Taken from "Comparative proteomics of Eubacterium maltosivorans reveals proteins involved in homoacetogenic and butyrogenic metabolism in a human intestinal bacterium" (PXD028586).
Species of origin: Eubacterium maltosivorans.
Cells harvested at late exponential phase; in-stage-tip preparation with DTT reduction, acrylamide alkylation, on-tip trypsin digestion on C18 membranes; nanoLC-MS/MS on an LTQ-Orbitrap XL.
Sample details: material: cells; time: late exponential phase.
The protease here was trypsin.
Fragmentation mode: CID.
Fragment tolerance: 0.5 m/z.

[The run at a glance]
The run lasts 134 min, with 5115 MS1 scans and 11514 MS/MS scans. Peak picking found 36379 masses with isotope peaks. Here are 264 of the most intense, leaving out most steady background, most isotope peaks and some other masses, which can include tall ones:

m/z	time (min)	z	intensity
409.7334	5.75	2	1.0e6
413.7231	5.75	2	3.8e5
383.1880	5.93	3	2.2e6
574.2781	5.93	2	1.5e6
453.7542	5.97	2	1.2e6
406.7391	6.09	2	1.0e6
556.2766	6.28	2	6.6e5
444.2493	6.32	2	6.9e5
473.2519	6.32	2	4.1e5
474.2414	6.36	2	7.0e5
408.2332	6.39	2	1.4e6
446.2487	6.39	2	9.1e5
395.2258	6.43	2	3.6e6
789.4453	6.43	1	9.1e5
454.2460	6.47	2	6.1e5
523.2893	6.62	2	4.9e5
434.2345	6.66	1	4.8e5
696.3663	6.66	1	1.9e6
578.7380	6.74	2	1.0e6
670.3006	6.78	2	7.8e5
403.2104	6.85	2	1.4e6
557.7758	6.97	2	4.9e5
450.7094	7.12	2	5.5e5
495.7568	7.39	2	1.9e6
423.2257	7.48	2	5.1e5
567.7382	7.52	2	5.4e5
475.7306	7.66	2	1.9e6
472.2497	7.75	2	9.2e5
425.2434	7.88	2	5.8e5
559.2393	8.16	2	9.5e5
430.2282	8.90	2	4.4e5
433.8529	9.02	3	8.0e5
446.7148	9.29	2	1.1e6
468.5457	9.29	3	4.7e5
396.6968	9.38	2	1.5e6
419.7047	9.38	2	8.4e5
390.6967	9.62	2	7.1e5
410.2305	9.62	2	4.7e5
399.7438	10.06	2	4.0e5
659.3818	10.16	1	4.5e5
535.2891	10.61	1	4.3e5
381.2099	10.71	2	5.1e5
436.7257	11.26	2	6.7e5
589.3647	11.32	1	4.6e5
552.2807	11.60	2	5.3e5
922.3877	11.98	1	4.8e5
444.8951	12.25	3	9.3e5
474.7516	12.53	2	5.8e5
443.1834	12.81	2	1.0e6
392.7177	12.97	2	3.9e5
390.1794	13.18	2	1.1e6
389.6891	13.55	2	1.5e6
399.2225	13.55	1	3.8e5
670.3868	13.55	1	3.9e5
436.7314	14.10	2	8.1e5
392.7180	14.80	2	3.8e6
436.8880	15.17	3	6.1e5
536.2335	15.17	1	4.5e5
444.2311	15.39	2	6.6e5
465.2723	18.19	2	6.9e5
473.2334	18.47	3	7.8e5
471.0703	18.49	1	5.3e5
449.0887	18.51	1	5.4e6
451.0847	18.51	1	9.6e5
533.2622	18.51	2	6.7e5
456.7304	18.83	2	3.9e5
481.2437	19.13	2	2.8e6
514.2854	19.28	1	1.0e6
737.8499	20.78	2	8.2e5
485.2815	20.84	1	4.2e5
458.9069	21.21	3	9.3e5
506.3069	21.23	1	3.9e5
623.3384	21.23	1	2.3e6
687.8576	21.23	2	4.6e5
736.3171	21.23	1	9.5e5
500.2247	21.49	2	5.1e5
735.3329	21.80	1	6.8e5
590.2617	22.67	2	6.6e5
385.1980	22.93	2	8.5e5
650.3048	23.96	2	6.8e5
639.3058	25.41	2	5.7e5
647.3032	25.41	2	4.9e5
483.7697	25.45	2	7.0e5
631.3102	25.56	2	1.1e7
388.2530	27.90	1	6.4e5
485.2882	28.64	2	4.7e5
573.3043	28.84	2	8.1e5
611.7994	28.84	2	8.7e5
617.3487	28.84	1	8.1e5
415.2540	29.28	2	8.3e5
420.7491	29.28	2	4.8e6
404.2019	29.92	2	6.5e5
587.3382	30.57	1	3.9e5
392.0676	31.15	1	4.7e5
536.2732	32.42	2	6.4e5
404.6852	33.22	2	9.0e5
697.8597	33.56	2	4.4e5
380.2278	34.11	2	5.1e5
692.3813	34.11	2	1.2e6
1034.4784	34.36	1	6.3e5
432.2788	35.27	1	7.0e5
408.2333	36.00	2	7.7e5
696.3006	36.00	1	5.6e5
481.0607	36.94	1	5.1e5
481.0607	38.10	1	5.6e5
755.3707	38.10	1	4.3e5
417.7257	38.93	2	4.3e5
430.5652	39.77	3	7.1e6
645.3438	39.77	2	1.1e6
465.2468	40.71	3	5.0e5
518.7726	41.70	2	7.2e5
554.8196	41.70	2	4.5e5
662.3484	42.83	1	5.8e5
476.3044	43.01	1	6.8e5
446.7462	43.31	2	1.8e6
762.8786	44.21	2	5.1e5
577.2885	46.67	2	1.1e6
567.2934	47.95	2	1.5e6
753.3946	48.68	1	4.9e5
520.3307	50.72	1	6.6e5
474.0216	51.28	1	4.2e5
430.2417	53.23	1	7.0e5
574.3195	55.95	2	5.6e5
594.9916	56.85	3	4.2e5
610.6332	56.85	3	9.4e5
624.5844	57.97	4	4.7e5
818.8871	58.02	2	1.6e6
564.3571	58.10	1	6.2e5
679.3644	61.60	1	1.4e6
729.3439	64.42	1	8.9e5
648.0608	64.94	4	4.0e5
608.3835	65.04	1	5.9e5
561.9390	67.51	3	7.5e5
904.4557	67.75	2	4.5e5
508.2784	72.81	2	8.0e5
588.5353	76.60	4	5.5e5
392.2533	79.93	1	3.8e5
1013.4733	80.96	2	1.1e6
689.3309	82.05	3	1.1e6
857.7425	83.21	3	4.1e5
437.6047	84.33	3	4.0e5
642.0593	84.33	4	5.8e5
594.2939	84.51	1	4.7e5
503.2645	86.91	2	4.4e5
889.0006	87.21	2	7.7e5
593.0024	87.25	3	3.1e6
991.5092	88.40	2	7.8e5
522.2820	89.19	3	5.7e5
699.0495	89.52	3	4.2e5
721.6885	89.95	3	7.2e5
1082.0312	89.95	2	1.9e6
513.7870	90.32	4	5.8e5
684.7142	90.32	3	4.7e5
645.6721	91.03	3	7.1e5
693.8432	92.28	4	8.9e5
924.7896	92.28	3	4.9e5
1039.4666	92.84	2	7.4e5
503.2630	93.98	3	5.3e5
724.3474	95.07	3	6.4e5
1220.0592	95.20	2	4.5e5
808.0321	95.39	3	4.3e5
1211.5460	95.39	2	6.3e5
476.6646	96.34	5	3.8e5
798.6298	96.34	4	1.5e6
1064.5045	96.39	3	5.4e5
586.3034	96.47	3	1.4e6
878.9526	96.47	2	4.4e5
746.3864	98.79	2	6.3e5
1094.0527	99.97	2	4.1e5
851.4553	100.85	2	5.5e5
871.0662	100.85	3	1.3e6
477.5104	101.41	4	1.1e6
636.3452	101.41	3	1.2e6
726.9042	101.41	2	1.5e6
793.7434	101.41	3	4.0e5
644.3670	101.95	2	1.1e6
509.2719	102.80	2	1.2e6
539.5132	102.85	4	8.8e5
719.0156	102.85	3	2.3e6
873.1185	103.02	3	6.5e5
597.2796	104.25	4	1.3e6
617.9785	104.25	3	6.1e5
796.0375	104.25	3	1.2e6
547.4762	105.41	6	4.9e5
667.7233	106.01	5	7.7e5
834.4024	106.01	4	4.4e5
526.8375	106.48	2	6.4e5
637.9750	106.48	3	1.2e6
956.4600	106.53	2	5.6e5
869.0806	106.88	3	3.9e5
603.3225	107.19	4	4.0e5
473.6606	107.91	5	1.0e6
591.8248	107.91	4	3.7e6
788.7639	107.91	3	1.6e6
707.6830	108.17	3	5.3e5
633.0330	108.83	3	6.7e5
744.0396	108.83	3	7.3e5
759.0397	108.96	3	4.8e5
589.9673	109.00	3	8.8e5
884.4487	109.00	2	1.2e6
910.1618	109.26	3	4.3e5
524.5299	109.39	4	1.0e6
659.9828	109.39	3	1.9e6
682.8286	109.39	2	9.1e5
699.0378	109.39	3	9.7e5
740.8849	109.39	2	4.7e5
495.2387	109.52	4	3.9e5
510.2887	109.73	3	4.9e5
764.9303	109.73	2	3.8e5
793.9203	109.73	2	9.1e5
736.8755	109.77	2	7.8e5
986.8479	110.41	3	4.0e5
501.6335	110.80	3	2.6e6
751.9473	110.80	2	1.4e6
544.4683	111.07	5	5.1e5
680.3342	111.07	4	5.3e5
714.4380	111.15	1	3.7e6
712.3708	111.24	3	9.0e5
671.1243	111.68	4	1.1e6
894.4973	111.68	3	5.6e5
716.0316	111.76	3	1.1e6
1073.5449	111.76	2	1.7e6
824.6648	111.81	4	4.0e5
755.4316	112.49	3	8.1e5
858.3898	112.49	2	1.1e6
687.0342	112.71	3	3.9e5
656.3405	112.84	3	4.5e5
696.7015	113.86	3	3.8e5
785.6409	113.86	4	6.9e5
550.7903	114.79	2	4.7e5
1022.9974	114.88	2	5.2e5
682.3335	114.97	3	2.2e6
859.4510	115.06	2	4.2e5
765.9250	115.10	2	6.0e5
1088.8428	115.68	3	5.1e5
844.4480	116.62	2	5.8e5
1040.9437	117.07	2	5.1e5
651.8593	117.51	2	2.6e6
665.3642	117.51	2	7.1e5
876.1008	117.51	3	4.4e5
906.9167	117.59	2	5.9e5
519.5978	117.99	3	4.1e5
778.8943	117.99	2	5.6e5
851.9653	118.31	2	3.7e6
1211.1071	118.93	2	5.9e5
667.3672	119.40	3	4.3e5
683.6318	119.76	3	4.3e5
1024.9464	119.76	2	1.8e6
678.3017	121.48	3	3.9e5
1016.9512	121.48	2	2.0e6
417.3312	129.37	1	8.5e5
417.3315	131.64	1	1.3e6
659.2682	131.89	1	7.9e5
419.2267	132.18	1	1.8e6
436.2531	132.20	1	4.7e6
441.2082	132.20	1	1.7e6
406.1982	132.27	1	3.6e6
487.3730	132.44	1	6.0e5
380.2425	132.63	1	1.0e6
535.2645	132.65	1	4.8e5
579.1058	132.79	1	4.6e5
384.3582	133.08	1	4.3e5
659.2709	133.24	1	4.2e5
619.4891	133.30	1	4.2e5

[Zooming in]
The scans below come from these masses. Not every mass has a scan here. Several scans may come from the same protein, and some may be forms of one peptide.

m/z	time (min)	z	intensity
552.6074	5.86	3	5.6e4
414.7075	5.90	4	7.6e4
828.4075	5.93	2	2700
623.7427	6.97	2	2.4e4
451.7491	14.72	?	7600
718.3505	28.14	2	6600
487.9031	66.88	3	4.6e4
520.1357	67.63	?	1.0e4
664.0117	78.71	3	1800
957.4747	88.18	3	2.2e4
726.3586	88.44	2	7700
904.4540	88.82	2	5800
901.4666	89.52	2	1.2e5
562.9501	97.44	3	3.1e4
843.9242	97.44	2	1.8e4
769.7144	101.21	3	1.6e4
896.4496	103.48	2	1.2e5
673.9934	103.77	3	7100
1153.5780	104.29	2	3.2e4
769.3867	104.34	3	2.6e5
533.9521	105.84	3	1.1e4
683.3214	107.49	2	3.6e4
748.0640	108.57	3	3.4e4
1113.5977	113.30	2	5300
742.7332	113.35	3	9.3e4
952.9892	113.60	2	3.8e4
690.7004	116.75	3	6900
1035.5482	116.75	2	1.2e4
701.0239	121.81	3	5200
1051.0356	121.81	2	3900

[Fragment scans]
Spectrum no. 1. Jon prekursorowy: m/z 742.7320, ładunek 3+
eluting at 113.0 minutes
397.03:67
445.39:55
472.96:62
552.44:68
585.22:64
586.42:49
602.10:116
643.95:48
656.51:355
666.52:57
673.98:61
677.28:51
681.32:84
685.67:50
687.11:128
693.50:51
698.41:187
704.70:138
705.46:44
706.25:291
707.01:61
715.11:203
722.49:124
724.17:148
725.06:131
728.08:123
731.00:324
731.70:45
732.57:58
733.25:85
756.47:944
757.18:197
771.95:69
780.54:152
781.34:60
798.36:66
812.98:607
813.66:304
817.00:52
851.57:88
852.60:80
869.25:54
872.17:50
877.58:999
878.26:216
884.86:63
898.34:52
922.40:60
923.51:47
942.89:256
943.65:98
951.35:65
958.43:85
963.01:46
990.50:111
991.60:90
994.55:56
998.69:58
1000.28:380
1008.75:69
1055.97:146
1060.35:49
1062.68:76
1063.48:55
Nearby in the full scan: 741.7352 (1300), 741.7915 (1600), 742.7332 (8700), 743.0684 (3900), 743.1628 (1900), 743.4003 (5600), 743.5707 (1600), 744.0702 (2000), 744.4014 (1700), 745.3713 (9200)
Marked peaks:
- y13 2+, 706.25
- y17 2+, 942.89
- y18 2+, 1000.28
- a6, 687.11
- y5 or b5, 602.10
- y12 2+ or b12 2+, 656.51
- b6 or y6, 715.11
- y14 2+ or b14 2+, 756.47
- y15 2+ or b15 2+, 812.98
- y16 2+ or b16 2+, 877.58
Best hit: INNMEITVPEGITVLEAARR - fairly high, 90%

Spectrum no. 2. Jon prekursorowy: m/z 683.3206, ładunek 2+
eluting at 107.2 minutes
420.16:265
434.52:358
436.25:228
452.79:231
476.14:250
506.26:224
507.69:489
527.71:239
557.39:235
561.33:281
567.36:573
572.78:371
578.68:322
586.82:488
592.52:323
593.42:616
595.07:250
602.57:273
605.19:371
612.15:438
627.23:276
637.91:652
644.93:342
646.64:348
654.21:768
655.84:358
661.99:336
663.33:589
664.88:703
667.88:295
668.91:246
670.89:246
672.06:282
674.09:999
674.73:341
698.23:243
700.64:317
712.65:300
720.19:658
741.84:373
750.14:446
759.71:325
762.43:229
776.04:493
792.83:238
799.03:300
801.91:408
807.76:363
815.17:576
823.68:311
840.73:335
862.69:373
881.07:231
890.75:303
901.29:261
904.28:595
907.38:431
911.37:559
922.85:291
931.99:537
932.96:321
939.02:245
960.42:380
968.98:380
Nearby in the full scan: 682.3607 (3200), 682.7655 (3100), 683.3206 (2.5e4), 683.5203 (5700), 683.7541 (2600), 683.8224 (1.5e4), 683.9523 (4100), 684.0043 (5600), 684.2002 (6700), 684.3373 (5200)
Marked peaks: none
Best hit: no reliable match

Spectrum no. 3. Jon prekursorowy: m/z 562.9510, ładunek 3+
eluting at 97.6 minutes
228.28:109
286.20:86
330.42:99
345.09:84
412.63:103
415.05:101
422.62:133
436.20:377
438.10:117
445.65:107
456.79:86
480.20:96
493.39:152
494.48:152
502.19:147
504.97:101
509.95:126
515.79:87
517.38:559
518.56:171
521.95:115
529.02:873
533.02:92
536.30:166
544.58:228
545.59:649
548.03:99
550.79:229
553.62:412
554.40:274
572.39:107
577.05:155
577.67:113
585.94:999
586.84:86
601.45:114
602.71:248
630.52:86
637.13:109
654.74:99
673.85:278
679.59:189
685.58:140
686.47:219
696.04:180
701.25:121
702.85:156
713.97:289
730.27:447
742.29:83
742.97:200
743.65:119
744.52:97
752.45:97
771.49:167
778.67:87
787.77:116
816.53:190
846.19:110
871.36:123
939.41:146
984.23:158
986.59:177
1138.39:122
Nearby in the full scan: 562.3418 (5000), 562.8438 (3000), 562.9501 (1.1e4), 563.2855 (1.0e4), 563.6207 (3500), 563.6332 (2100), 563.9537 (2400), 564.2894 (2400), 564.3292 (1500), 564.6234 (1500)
Marked peaks:
- y5, 517.38
- y6, 630.52
- y8, 816.53
- y9 2+, 502.19
- y12 2+, 686.47
- y13 2+, 742.97
- b6, 685.58
- b7, 871.36
- b7 2+, 436.20
- b8, 986.59
- b9 2+, 529.02
- b10 2+, 585.94
- b10-H2O 2+, 577.05
- y5 isotope, 518.56
Best hit: SDINRVWDALGDPTK - high, 99%

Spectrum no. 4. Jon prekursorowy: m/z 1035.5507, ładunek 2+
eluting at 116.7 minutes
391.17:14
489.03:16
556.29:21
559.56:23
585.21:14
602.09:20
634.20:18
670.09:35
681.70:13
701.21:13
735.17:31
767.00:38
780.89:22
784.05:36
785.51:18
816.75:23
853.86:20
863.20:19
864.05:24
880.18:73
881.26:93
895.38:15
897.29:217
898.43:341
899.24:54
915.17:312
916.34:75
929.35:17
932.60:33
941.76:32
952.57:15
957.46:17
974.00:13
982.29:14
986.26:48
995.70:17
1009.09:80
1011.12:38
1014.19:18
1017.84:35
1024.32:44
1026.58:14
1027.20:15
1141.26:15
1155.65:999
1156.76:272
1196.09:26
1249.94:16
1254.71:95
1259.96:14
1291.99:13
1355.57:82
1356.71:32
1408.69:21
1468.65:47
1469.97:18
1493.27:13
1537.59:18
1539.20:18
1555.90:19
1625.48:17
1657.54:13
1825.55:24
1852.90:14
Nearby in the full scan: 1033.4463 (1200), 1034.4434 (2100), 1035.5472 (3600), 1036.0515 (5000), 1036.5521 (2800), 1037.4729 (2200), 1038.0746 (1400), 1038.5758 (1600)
Marked peaks:
- y11, 1155.65
- y12, 1254.71
- y13, 1355.57
- y14, 1468.65
- y14 2+, 735.17
- b8, 915.17
- b8-H2O, 897.29
- b8-NH3, 898.43
- b8-NH3 isotope, 899.24
- b8 isotope, 916.34
- y11 isotope, 1156.76
- y13 isotope, 1356.71
Best hit: INNMEITVPEGITVLEAAR - fairly high, 90%

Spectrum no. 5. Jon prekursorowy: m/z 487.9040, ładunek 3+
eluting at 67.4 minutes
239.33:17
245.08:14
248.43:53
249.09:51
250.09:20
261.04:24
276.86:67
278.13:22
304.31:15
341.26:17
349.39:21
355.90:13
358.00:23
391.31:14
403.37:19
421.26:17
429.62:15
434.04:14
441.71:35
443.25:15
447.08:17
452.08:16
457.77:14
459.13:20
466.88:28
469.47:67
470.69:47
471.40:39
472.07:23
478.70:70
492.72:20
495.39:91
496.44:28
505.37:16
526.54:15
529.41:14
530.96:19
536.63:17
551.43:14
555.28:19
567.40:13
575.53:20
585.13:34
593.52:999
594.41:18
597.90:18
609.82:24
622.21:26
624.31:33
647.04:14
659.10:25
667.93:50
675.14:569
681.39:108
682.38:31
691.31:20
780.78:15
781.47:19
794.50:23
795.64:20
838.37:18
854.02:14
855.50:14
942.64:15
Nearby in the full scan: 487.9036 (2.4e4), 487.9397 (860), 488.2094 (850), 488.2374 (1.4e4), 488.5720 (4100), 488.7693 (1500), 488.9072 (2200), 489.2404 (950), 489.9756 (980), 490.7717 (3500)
Marked peaks:
- y5, 495.39
- y6, 624.31
- y7, 681.39
- y8, 794.50
- y9 2+, 471.40
- y11 2+, 593.52
- y12 2+, 675.14
- a2, 249.09
- y5 isotope, 496.44
- y7 isotope, 682.38
Best hit: IYDEFLGEPGGHK - high, 99%

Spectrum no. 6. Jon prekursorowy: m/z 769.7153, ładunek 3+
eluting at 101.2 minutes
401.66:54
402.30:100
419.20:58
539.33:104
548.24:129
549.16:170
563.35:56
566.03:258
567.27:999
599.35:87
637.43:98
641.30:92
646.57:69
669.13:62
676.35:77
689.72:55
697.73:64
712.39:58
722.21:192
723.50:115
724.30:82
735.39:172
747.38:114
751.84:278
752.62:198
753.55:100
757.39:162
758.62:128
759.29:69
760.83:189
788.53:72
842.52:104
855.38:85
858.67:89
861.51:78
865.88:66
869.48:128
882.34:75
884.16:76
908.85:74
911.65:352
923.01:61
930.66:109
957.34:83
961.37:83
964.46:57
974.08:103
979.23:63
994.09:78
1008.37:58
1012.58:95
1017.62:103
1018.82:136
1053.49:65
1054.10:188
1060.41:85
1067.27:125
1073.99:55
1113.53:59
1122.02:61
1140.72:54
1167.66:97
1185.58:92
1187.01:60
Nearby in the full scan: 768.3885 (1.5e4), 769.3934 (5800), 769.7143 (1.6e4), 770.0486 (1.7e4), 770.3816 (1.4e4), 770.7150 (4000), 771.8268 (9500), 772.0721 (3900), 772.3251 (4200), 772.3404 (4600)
Marked peaks:
- y5, 637.43
- y14 2+, 855.38
- y15 2+, 911.65
- y16 2+, 961.37
- y16 3+, 641.30
- y17 2+, 1018.82
- y18 2+, 1054.10
- b6, 599.35
- b9, 957.34
- b11, 1185.58
- b13 2+, 722.21
- b18 2+, 1017.62
- b19 2+, 1067.27
- y6-NH3, 735.39
Best hit: TVADVLN(deam)DKDIQEIDYEAVR - medium, 75%; TVADVLNDKDIQ(deam)EIDYEAVR - very low, 15%
Too few site-determining ions to place the modification firmly.

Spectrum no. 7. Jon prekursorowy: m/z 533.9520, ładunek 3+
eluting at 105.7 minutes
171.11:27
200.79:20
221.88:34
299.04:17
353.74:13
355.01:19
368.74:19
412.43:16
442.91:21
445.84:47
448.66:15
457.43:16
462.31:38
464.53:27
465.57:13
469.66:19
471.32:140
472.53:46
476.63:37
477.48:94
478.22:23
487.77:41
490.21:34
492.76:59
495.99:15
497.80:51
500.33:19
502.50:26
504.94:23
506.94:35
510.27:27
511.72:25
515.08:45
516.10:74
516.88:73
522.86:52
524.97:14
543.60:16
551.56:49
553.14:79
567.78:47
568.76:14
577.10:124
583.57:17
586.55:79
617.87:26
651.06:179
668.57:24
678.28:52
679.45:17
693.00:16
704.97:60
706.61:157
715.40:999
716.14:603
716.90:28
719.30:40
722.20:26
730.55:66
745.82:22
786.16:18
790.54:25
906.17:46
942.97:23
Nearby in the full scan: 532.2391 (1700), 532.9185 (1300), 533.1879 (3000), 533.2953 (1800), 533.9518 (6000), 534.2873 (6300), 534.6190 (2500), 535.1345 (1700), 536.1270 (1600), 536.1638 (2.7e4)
Marked peaks:
- y11 2+, 651.06
- y12 2+, 715.40
- y12 3+, 477.48
- b2, 171.11
- y12-H2O 2+, 706.61
- y12-H2O 3+ or y8 2+, 471.32
Best hit: AVEENDWVAALVKR - fairly high, 95%

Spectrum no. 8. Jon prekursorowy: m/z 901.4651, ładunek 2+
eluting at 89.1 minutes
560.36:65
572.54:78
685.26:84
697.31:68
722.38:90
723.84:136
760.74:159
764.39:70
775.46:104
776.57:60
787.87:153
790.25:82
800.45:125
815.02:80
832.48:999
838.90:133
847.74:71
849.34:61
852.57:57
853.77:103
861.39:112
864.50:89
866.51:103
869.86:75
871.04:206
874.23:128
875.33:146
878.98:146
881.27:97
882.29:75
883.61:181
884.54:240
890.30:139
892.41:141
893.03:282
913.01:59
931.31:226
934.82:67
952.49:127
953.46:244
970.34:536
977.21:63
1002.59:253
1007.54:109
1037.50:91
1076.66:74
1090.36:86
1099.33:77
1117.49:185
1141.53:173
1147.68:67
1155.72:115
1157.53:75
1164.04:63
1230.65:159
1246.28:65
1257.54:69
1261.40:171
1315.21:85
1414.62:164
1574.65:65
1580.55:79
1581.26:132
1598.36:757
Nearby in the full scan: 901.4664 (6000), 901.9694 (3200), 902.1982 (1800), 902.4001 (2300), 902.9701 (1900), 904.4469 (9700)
Marked peaks:
- y6, 560.36
- y8, 775.46
- y9, 832.48
- y10, 931.31
- y11, 1002.59
- y12, 1117.49
- y13, 1230.65
- y16, 1574.65
- y16 2+, 787.87
- b6, 685.26
- b7, 800.45
- b9, 970.34
- b11, 1141.53
- b14, 1414.62
- b9-H2O, 952.49
- b9-NH3, 953.46
- b16-H2O, 1580.55
- p-H2O 2+, 892.41
- y8 isotope, 776.57
Best hit: NITDQLDAVGNTTAAIGK - high, 99%

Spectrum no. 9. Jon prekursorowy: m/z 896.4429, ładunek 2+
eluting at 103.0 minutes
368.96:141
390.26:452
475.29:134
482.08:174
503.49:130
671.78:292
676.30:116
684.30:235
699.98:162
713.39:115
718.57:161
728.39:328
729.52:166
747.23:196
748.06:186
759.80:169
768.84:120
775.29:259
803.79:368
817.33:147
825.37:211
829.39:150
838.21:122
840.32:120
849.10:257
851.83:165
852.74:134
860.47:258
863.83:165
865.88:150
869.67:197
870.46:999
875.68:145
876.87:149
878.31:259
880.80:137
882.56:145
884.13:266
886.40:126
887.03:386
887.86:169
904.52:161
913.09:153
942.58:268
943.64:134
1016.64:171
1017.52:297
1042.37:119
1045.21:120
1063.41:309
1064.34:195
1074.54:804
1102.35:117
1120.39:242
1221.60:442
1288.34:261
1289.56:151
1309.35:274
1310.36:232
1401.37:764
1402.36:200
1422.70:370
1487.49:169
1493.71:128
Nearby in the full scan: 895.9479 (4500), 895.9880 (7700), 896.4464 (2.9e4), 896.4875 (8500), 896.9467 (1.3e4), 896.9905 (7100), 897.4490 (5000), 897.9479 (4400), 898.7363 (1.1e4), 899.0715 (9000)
Marked peaks:
- y7, 676.30
- y9, 904.52
- y10, 1017.52
- y11, 1074.54
- y12, 1221.60
- y15 2+, 768.84
- y16 2+, 825.37
- b7, 718.57
- b8, 775.29
- y9-H2O, 886.40
- b9-H2O, 870.46
- a8, 747.23
- p-H2O 2+, 887.03
Best hit: AALGEEFGLPMGTNVTGK - high, 99%

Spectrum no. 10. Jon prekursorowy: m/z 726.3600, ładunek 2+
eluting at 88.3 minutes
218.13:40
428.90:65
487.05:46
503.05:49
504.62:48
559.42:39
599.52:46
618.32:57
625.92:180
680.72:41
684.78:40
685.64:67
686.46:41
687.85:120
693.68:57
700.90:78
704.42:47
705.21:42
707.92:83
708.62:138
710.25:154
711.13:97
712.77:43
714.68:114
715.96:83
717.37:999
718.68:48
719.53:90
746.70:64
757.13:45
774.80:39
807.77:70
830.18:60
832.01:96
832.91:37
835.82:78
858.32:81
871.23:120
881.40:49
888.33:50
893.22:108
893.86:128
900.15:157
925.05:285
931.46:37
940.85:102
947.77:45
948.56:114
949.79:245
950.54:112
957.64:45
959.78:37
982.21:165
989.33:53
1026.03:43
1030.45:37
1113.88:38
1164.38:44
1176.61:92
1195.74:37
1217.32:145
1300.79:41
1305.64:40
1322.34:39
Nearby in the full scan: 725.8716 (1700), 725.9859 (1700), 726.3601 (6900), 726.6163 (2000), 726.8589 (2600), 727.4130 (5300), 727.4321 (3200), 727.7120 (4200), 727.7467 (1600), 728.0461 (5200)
Marked peaks:
- y2, 218.13
- y6, 719.53
- y8, 948.56
- y10, 1176.61
- b5, 618.32
- y8-NH3, 931.46
- p-H2O 2+, 717.37
Best hit: QFDLNDPYQIAK - high, 99%

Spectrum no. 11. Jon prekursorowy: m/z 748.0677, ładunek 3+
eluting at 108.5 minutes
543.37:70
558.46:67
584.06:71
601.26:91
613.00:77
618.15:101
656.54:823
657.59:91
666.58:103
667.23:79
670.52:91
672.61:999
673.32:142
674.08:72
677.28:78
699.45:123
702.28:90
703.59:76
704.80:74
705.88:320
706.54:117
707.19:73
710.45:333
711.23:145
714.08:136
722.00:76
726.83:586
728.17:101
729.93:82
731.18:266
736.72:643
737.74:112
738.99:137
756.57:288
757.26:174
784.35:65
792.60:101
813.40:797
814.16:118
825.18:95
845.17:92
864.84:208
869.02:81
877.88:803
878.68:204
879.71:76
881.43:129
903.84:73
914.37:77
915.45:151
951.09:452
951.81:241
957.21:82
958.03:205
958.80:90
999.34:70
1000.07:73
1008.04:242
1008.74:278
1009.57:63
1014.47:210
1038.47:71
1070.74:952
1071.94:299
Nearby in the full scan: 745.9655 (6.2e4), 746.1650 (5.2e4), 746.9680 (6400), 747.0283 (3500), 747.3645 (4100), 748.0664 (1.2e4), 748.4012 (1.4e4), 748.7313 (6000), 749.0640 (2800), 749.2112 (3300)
Against scan 1, the neutral mass is about 16.01 Da heavier. Shared peaks include that scan's y13 2+. Moved by the same mass, divided by the ion's charge: scan 1's y17 2+ to 951.09, y18 2+ to 1008.04.
Marked peaks:
- y8, 915.45
- y10 2+, 543.37
- y12 2+, 656.54
- y13 2+, 705.88
- y14 2+, 756.57
- y15 2+, 813.40
- y16 2+, 877.88
- y17 2+, 951.09
- y18 2+, 1008.04
- y18 3+, 672.61
- y19 3+, 710.45
- b5, 618.15
- b6, 731.18
- b5-NH3, 601.26
- b8-NH3, 914.37
Best hit: INNM(ox)EITVPEGITVLEAARR - high, 99%

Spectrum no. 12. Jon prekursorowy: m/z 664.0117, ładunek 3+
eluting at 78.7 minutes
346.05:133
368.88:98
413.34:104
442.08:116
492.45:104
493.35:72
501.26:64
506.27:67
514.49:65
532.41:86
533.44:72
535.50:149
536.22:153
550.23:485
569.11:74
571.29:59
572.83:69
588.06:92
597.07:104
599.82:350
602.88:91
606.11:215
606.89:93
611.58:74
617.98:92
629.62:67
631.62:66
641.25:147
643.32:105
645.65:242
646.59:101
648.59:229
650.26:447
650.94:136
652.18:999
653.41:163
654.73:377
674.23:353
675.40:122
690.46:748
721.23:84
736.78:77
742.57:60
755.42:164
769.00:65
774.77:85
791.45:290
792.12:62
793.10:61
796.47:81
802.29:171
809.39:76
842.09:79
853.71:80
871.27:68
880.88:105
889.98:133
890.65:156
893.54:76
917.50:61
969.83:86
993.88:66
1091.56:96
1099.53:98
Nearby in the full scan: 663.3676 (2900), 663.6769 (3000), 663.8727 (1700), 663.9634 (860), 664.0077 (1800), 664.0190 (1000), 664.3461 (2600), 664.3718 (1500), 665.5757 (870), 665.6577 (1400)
Marked peaks:
- y6, 690.46
- y7, 791.45
- y8, 890.65
- y14 2+, 774.77
- b5, 442.08
- b8, 742.57
- b11, 1099.53
- b11 2+, 550.23
- b12 2+, 599.82
- b13 2+, 650.26
Best hit: GVDGLKTAEVEVTPDMTVK via the M+1 peak - medium, 80%; something else - very low, 20%

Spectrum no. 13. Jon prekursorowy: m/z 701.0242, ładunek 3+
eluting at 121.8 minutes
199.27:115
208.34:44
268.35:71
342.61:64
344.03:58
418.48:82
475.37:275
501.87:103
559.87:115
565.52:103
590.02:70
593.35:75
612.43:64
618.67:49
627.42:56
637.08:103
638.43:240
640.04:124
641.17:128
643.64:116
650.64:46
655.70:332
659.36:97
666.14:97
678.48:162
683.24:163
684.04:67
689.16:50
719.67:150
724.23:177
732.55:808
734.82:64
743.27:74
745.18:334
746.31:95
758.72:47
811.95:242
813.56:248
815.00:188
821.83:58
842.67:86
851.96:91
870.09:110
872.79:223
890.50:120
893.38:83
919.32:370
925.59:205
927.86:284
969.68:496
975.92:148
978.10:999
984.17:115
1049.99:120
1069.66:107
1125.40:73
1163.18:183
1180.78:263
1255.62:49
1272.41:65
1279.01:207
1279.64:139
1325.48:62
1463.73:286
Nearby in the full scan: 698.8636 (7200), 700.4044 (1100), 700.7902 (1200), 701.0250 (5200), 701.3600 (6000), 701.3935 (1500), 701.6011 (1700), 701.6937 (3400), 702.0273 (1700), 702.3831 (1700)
Marked peaks:
- y5, 475.37
- y6, 638.43
- y18 2+, 890.50
- y20 2+, 969.68
- b6, 593.35
- b13, 1279.64
- b15, 1463.73
- b15 2+, 732.55
- b17 2+, 842.67
- b18 2+, 893.38
- b20 2+, 978.10
- b19-H2O 2+, 919.32
Best hit: YASSAIMQGAAEVIAYGTAVK - high, 99%

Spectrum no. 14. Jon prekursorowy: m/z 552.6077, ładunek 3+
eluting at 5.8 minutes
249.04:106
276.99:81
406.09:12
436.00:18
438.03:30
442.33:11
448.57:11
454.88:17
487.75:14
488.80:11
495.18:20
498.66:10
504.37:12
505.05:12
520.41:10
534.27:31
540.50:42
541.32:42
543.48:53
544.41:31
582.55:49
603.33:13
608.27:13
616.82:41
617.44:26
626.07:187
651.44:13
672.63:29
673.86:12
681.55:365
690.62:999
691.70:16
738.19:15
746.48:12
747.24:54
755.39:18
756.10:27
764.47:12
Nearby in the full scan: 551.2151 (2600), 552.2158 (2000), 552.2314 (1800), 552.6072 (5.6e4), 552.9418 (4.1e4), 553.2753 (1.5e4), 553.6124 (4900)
Marked peaks:
- y12 2+, 582.55
- y13 2+, 626.07
- y14 2+, 690.62
- b2, 276.99
- b11 2+, 543.48
- y13-H2O 2+, 616.82
- y14-H2O 2+, 681.55
- b11-H2O 2+, 534.27
- a2, 249.04
Best hit: YIESGVHGGKGSEAHK - high, 99%

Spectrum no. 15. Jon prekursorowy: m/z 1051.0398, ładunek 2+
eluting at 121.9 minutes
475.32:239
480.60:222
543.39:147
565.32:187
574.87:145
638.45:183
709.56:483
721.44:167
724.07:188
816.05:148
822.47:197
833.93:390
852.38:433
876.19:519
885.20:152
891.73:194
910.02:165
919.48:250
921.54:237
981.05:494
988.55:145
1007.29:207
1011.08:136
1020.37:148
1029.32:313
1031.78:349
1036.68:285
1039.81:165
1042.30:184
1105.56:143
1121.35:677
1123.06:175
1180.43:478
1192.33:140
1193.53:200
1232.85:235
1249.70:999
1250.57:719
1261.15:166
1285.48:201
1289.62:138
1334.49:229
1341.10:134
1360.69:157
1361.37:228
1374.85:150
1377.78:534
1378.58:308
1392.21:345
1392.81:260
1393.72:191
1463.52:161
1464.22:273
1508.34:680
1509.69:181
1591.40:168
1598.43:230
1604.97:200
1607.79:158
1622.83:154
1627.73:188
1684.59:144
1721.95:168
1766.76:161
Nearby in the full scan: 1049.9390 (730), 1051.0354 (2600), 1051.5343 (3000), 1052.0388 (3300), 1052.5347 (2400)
Marked peaks:
- y5, 475.32
- y6, 638.45
- y7, 709.56
- y8, 822.47
- y9, 921.54
- y11, 1121.35
- y13, 1249.70
- y14, 1377.78
- b8, 852.38
- b12, 1180.43
- b14, 1392.81
- y14-NH3, 1360.69
- b18-H2O, 1766.76
- a6, 565.32
- p-H2O 2+, 1042.30
- y13 isotope, 1250.57
- b14 isotope, 1393.72
Best hit: YASSAIMQGAAEVIAYGTAVK - high, 99%

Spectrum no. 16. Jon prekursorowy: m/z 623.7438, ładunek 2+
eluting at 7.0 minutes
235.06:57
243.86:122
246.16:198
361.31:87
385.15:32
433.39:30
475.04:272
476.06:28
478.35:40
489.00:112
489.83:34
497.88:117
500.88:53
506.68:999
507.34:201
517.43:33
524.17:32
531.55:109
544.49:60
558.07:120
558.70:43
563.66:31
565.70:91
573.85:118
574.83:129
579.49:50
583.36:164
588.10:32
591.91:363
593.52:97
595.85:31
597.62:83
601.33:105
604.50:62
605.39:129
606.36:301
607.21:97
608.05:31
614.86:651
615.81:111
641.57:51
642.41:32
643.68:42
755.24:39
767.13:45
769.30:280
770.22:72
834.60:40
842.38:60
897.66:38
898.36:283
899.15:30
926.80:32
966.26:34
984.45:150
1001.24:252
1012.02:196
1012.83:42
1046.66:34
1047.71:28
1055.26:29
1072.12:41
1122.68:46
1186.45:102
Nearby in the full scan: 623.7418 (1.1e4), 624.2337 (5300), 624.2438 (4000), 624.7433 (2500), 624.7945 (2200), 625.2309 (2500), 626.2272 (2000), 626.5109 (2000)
Marked peaks:
- y2, 246.16
- y3, 361.31
- y4, 475.04
- y6, 769.30
- y6 2+, 385.15
- y7, 898.36
- y8 2+, 506.68
- b2, 235.06
- b8, 1001.24
- y8-H2O 2+, 497.88
- b6-NH3, 755.24
- b9-NH3, 1055.26
- p-H2O 2+, 614.86
- y4 isotope, 476.06
- y6 isotope, 770.22
Best hit: AYNEM(ox)M(ox)NDAR - high, 99%

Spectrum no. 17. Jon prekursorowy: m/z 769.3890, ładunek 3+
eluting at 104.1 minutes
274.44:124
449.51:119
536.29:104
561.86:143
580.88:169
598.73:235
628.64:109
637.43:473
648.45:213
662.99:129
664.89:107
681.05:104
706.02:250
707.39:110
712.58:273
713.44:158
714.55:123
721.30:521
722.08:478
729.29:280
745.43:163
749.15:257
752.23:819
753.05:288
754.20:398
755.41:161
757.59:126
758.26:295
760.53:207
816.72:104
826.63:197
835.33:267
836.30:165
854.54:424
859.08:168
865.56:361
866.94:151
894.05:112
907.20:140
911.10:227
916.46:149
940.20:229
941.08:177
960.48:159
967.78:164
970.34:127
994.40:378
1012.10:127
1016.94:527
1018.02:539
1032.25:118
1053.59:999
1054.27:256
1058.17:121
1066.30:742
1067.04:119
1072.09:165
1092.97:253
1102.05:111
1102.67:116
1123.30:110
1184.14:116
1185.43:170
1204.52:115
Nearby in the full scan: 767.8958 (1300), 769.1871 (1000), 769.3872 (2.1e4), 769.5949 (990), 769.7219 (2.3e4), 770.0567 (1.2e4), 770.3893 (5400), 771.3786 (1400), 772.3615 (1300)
Marked peaks:
- y5, 637.43
- y6, 752.23
- y7, 865.56
- y8, 994.40
- y9 2+, 561.86
- y14 2+, 854.54
- y15 2+, 911.10
- y16 2+, 960.48
- y17 2+, 1018.02
- y18 2+, 1053.59
- b10 2+, 536.29
- b13 2+, 721.30
- b15 2+, 835.33
- b18 2+, 1016.94
- b19 2+, 1066.30
- b13-H2O 2+, 712.58
- b15-H2O 2+, 826.63
- y6 isotope, 753.05
Best hit: TVADVLNDKDIQEIDYEAVR - high, 99%

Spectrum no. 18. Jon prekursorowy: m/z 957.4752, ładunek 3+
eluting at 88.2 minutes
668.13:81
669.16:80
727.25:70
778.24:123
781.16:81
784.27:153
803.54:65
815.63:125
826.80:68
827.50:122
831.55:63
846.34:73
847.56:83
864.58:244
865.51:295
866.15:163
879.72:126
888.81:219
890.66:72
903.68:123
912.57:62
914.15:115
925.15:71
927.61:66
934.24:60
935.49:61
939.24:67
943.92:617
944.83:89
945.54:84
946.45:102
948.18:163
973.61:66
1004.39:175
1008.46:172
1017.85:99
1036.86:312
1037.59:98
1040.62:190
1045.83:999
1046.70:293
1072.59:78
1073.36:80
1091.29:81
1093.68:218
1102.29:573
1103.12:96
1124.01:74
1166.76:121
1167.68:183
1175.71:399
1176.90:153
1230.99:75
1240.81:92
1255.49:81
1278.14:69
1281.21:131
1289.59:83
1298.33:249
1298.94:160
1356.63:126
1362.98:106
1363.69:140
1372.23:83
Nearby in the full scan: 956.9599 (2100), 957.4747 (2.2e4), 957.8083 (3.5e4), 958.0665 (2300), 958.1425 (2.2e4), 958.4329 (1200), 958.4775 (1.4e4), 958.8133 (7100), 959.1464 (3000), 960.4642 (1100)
Marked peaks:
- y6, 727.25
- y7, 864.58
- y11, 1356.63
- y19 2+, 1045.83
- y20 2+, 1102.29
- y21 2+, 1175.71
- b5, 668.13
- b18 2+, 1004.39
- b22 2+, 1255.49
- b23 2+, 1298.94
- b24 2+, 1362.98
- y7-H2O, 846.34
Best hit: IYDEFLGEPGGHKAHELLHTTYSQK - high, 99%

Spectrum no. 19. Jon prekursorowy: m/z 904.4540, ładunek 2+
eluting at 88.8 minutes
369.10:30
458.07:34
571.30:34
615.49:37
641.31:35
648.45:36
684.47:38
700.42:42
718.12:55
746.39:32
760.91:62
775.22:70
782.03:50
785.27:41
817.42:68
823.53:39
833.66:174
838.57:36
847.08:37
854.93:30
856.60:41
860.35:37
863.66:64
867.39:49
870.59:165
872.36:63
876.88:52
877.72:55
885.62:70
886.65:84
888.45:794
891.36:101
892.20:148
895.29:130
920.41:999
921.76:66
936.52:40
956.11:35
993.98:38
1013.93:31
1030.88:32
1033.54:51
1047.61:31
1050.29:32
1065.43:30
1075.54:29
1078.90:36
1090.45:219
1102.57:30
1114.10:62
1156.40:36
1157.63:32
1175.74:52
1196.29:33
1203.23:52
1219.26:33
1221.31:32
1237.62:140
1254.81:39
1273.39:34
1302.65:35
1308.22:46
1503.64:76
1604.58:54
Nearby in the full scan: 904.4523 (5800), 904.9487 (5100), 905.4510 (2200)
Relative to scan 9, this peptide measures about 16.02 Da heavier. The peaks in common include that scan's b7 and b8. Moved by the same mass, divided by the ion's charge: scan 9's y9 to 920.41, y10 to 1033.54, y11 to 1090.45, y12 to 1237.62, y16 2+ to 833.66.
Marked peaks:
- y9, 920.41
- y10, 1033.54
- y11, 1090.45
- y12, 1237.62
- y16 2+, 833.66
- b6, 571.30
- b7, 718.12
- b8, 775.22
- b9, 888.45
- b15, 1503.64
- b16, 1604.58
- b7-H2O, 700.42
- b9-H2O, 870.59
- p-H2O 2+, 895.29
Best hit: AALGEEFGLPM(ox)GTNVTGK - fairly high, 90%

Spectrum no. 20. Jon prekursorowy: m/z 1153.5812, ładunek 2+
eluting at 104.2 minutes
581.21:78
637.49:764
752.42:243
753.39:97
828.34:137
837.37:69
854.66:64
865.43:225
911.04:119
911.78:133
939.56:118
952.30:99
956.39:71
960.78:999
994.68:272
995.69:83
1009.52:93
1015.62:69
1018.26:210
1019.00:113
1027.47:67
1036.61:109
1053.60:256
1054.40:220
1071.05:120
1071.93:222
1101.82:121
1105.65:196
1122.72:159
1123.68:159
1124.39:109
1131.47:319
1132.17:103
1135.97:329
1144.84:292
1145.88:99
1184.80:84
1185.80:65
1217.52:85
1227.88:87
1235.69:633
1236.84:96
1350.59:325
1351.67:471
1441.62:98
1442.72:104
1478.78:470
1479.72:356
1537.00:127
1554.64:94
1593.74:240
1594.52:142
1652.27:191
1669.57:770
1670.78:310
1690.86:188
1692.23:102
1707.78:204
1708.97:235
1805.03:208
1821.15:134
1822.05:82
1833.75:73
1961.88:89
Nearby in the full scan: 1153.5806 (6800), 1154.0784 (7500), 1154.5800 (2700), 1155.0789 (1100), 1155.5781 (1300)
The same neutral mass as scan 17, at another charge and at about the same time. The peaks in common include that scan's y5, y6, y7, y8, y14 2+, y15 2+, y16 2+ and y17 2+.
Marked peaks:
- y5, 637.49
- y6, 752.42
- y7, 865.43
- y8, 994.68
- y9, 1122.72
- y10, 1235.69
- y11, 1350.59
- y12, 1478.78
- y13, 1593.74
- y14, 1707.78
- y14 2+, 854.66
- y15, 1821.15
- y15 2+, 911.04
- y16 2+, 960.78
- y17 2+, 1018.26
- b8, 828.34
- b9, 956.39
- b11, 1184.80
- b13, 1441.62
- b14, 1554.64
- b15, 1669.57
- b17, 1961.88
- y14-NH3, 1690.86
- b6-H2O, 581.21
- b9-NH3, 939.56
- b10-H2O or y18 2+, 1053.60
- p-H2O 2+, 1144.84
- y6 isotope, 753.39
- y8 isotope, 995.69
- b11 isotope, 1185.80
- y10 isotope, 1236.84
- b13 isotope, 1442.72
- y12 isotope, 1479.72
- y14 isotope, 1708.97
- y15 isotope, 1822.05
Best hit: TVADVLNDKDIQEIDYEAVR - high, 99%

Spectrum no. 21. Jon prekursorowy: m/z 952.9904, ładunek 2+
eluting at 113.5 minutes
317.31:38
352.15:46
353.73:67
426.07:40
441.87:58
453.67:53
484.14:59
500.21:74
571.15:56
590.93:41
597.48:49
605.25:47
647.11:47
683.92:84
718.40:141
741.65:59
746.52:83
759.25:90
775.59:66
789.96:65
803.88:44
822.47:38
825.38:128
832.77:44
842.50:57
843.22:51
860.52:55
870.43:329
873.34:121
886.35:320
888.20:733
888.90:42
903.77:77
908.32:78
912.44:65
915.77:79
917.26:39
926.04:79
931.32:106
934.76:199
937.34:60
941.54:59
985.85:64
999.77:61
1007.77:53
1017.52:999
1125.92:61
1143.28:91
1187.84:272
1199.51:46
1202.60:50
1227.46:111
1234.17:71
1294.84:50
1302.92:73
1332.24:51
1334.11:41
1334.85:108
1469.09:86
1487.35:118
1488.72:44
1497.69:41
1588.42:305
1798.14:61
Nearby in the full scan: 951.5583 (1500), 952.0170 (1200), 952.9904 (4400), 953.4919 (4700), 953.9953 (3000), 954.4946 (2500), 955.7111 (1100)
Compared with scan 9, this peptide measures about 113.10 Da heavier. Shared peaks include that scan's b7. Moved by the same mass, divided by the ion's charge: that scan's b8 to 888.20 (b9 here), y9 to 1017.52 (y10 here), y11 to 1187.84 (y12 here), y12 to 1334.85 (y13 here), y15 2+ to 825.38 (y16 2+ here).
Marked peaks:
- y3, 317.31
- y10, 1017.52
- y12, 1187.84
- y13, 1334.85
- y16 2+, 825.38
- b6, 571.15
- b7, 718.40
- b9, 888.20
- b16, 1588.42
- b9-H2O, 870.43
- a9, 860.52
- y17-H2O 2+ or y17-NH3 2+, 873.34
Best hit: AALGEEFGLPMGTNVTGKL - high, 99%

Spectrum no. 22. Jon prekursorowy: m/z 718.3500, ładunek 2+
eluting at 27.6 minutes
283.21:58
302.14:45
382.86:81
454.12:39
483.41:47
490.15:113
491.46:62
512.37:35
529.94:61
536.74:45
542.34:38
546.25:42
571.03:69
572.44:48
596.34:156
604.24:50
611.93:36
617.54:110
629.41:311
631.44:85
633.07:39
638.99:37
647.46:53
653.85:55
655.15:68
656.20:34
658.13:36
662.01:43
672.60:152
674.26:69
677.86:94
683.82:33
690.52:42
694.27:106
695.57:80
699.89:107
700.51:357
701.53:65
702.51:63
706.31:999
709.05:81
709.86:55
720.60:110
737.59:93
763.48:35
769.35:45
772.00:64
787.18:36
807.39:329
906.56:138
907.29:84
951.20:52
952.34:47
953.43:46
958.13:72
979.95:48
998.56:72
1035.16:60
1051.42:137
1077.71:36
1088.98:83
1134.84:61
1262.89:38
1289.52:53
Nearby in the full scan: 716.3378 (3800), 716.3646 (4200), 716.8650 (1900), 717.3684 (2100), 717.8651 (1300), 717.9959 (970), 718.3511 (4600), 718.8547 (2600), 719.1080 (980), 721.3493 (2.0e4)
Marked peaks:
- y6, 706.31
- y7, 807.39
- y8, 906.56
- b3, 302.14
- b6, 629.41
- b12, 1289.52
- b5-H2O, 512.37
- p-H2O 2+, 709.05
Best hit: TAEVEVTPDM(ox)TVK - high, 99%

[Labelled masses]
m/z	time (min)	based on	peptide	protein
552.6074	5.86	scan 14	YIESGVHGGKGSEAHK	hppA
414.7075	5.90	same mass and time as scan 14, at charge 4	YIESGVHGGKGSEAHK	hppA
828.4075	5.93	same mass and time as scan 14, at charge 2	YIESGVHGGKGSEAHK	hppA
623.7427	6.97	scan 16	AYNEM(ox)M(ox)NDAR	UPF0145 protein CPZ25_015230 (A0A4P9CAX2)
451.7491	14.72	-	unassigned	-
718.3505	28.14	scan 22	TAEVEVTPDM(ox)TVK	Ferredoxin (A0A4V1GME3)
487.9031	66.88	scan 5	IYDEFLGEPGGHK	Ferredoxin (A0A4V1GME3)
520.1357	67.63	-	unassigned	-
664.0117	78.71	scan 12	GVDGLKTAEVEVTPDMTVK via the M+1 peak (uncertain)	Ferredoxin (A0A4V1GME3), if the peptide is right
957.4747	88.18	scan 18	IYDEFLGEPGGHKAHELLHTTYSQK	Ferredoxin (A0A4V1GME3)
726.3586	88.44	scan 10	QFDLNDPYQIAK	dapD
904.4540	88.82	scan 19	AALGEEFGLPM(ox)GTNVTGK	Ferredoxin (A0A4V1GME3)
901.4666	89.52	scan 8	NITDQLDAVGNTTAAIGK	hppA
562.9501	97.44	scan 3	SDINRVWDALGDPTK	Ferredoxin (A0A4V1GME3)
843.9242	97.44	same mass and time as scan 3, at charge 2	SDINRVWDALGDPTK	Ferredoxin (A0A4V1GME3)
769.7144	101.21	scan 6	TVADVLN(deam)DKDIQEIDYEAVR (site uncertain)	Ferredoxin (A0A4V1GME3)
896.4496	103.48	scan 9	AALGEEFGLPMGTNVTGK	Ferredoxin (A0A4V1GME3)
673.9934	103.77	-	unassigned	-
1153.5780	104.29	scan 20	TVADVLNDKDIQEIDYEAVR	Ferredoxin (A0A4V1GME3)
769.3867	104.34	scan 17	TVADVLNDKDIQEIDYEAVR	Ferredoxin (A0A4V1GME3)
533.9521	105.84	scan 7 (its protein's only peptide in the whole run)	AVEENDWVAALVKR	Class I SAM-dependent methyltransferase (A0A4P9CA92) (rests on one peptide)
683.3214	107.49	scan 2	unassigned	-
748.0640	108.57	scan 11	INNM(ox)EITVPEGITVLEAARR	Ferredoxin (A0A4V1GME3)
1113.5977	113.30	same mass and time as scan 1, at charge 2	INNMEITVPEGITVLEAARR	Ferredoxin (A0A4V1GME3)
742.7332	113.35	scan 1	INNMEITVPEGITVLEAARR	Ferredoxin (A0A4V1GME3)
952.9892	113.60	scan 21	AALGEEFGLPMGTNVTGKL	Ferredoxin (A0A4V1GME3)
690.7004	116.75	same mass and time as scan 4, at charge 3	INNMEITVPEGITVLEAAR	Ferredoxin (A0A4V1GME3)
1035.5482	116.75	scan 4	INNMEITVPEGITVLEAAR	Ferredoxin (A0A4V1GME3)
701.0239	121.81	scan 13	YASSAIMQGAAEVIAYGTAVK	UPF0145 protein CPZ25_015230 (A0A4P9CAX2)
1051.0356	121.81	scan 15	YASSAIMQGAAEVIAYGTAVK	UPF0145 protein CPZ25_015230 (A0A4P9CAX2)

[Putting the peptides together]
- Scans 1, 3, 4, 5, 6, 9, 11, 17, 18, 19, 20, 21 and 22: 9 peptides of Ferredoxin (CPZ25_017175, A0A4V1GME3). These scans cover residues 10-29, 212-226, 238-256, 433-452, 459-471 and 556-580 of its 583 residues. Scan 12 may belong here too.
- Scans 8 and 14: 2 peptides of Putative K(+)-stimulated pyrophosphate-energized sodium pump (hppA, A0A4P9CB28). These scans cover residues 428-445 and 600-615 of its 656 residues.
- Scans 13, 15 and 16: 2 peptides of UPF0145 protein CPZ25_015230 (CPZ25_015230, A0A4P9CAX2). These scans cover residues 48-57 and 81-101 of its 103 residues.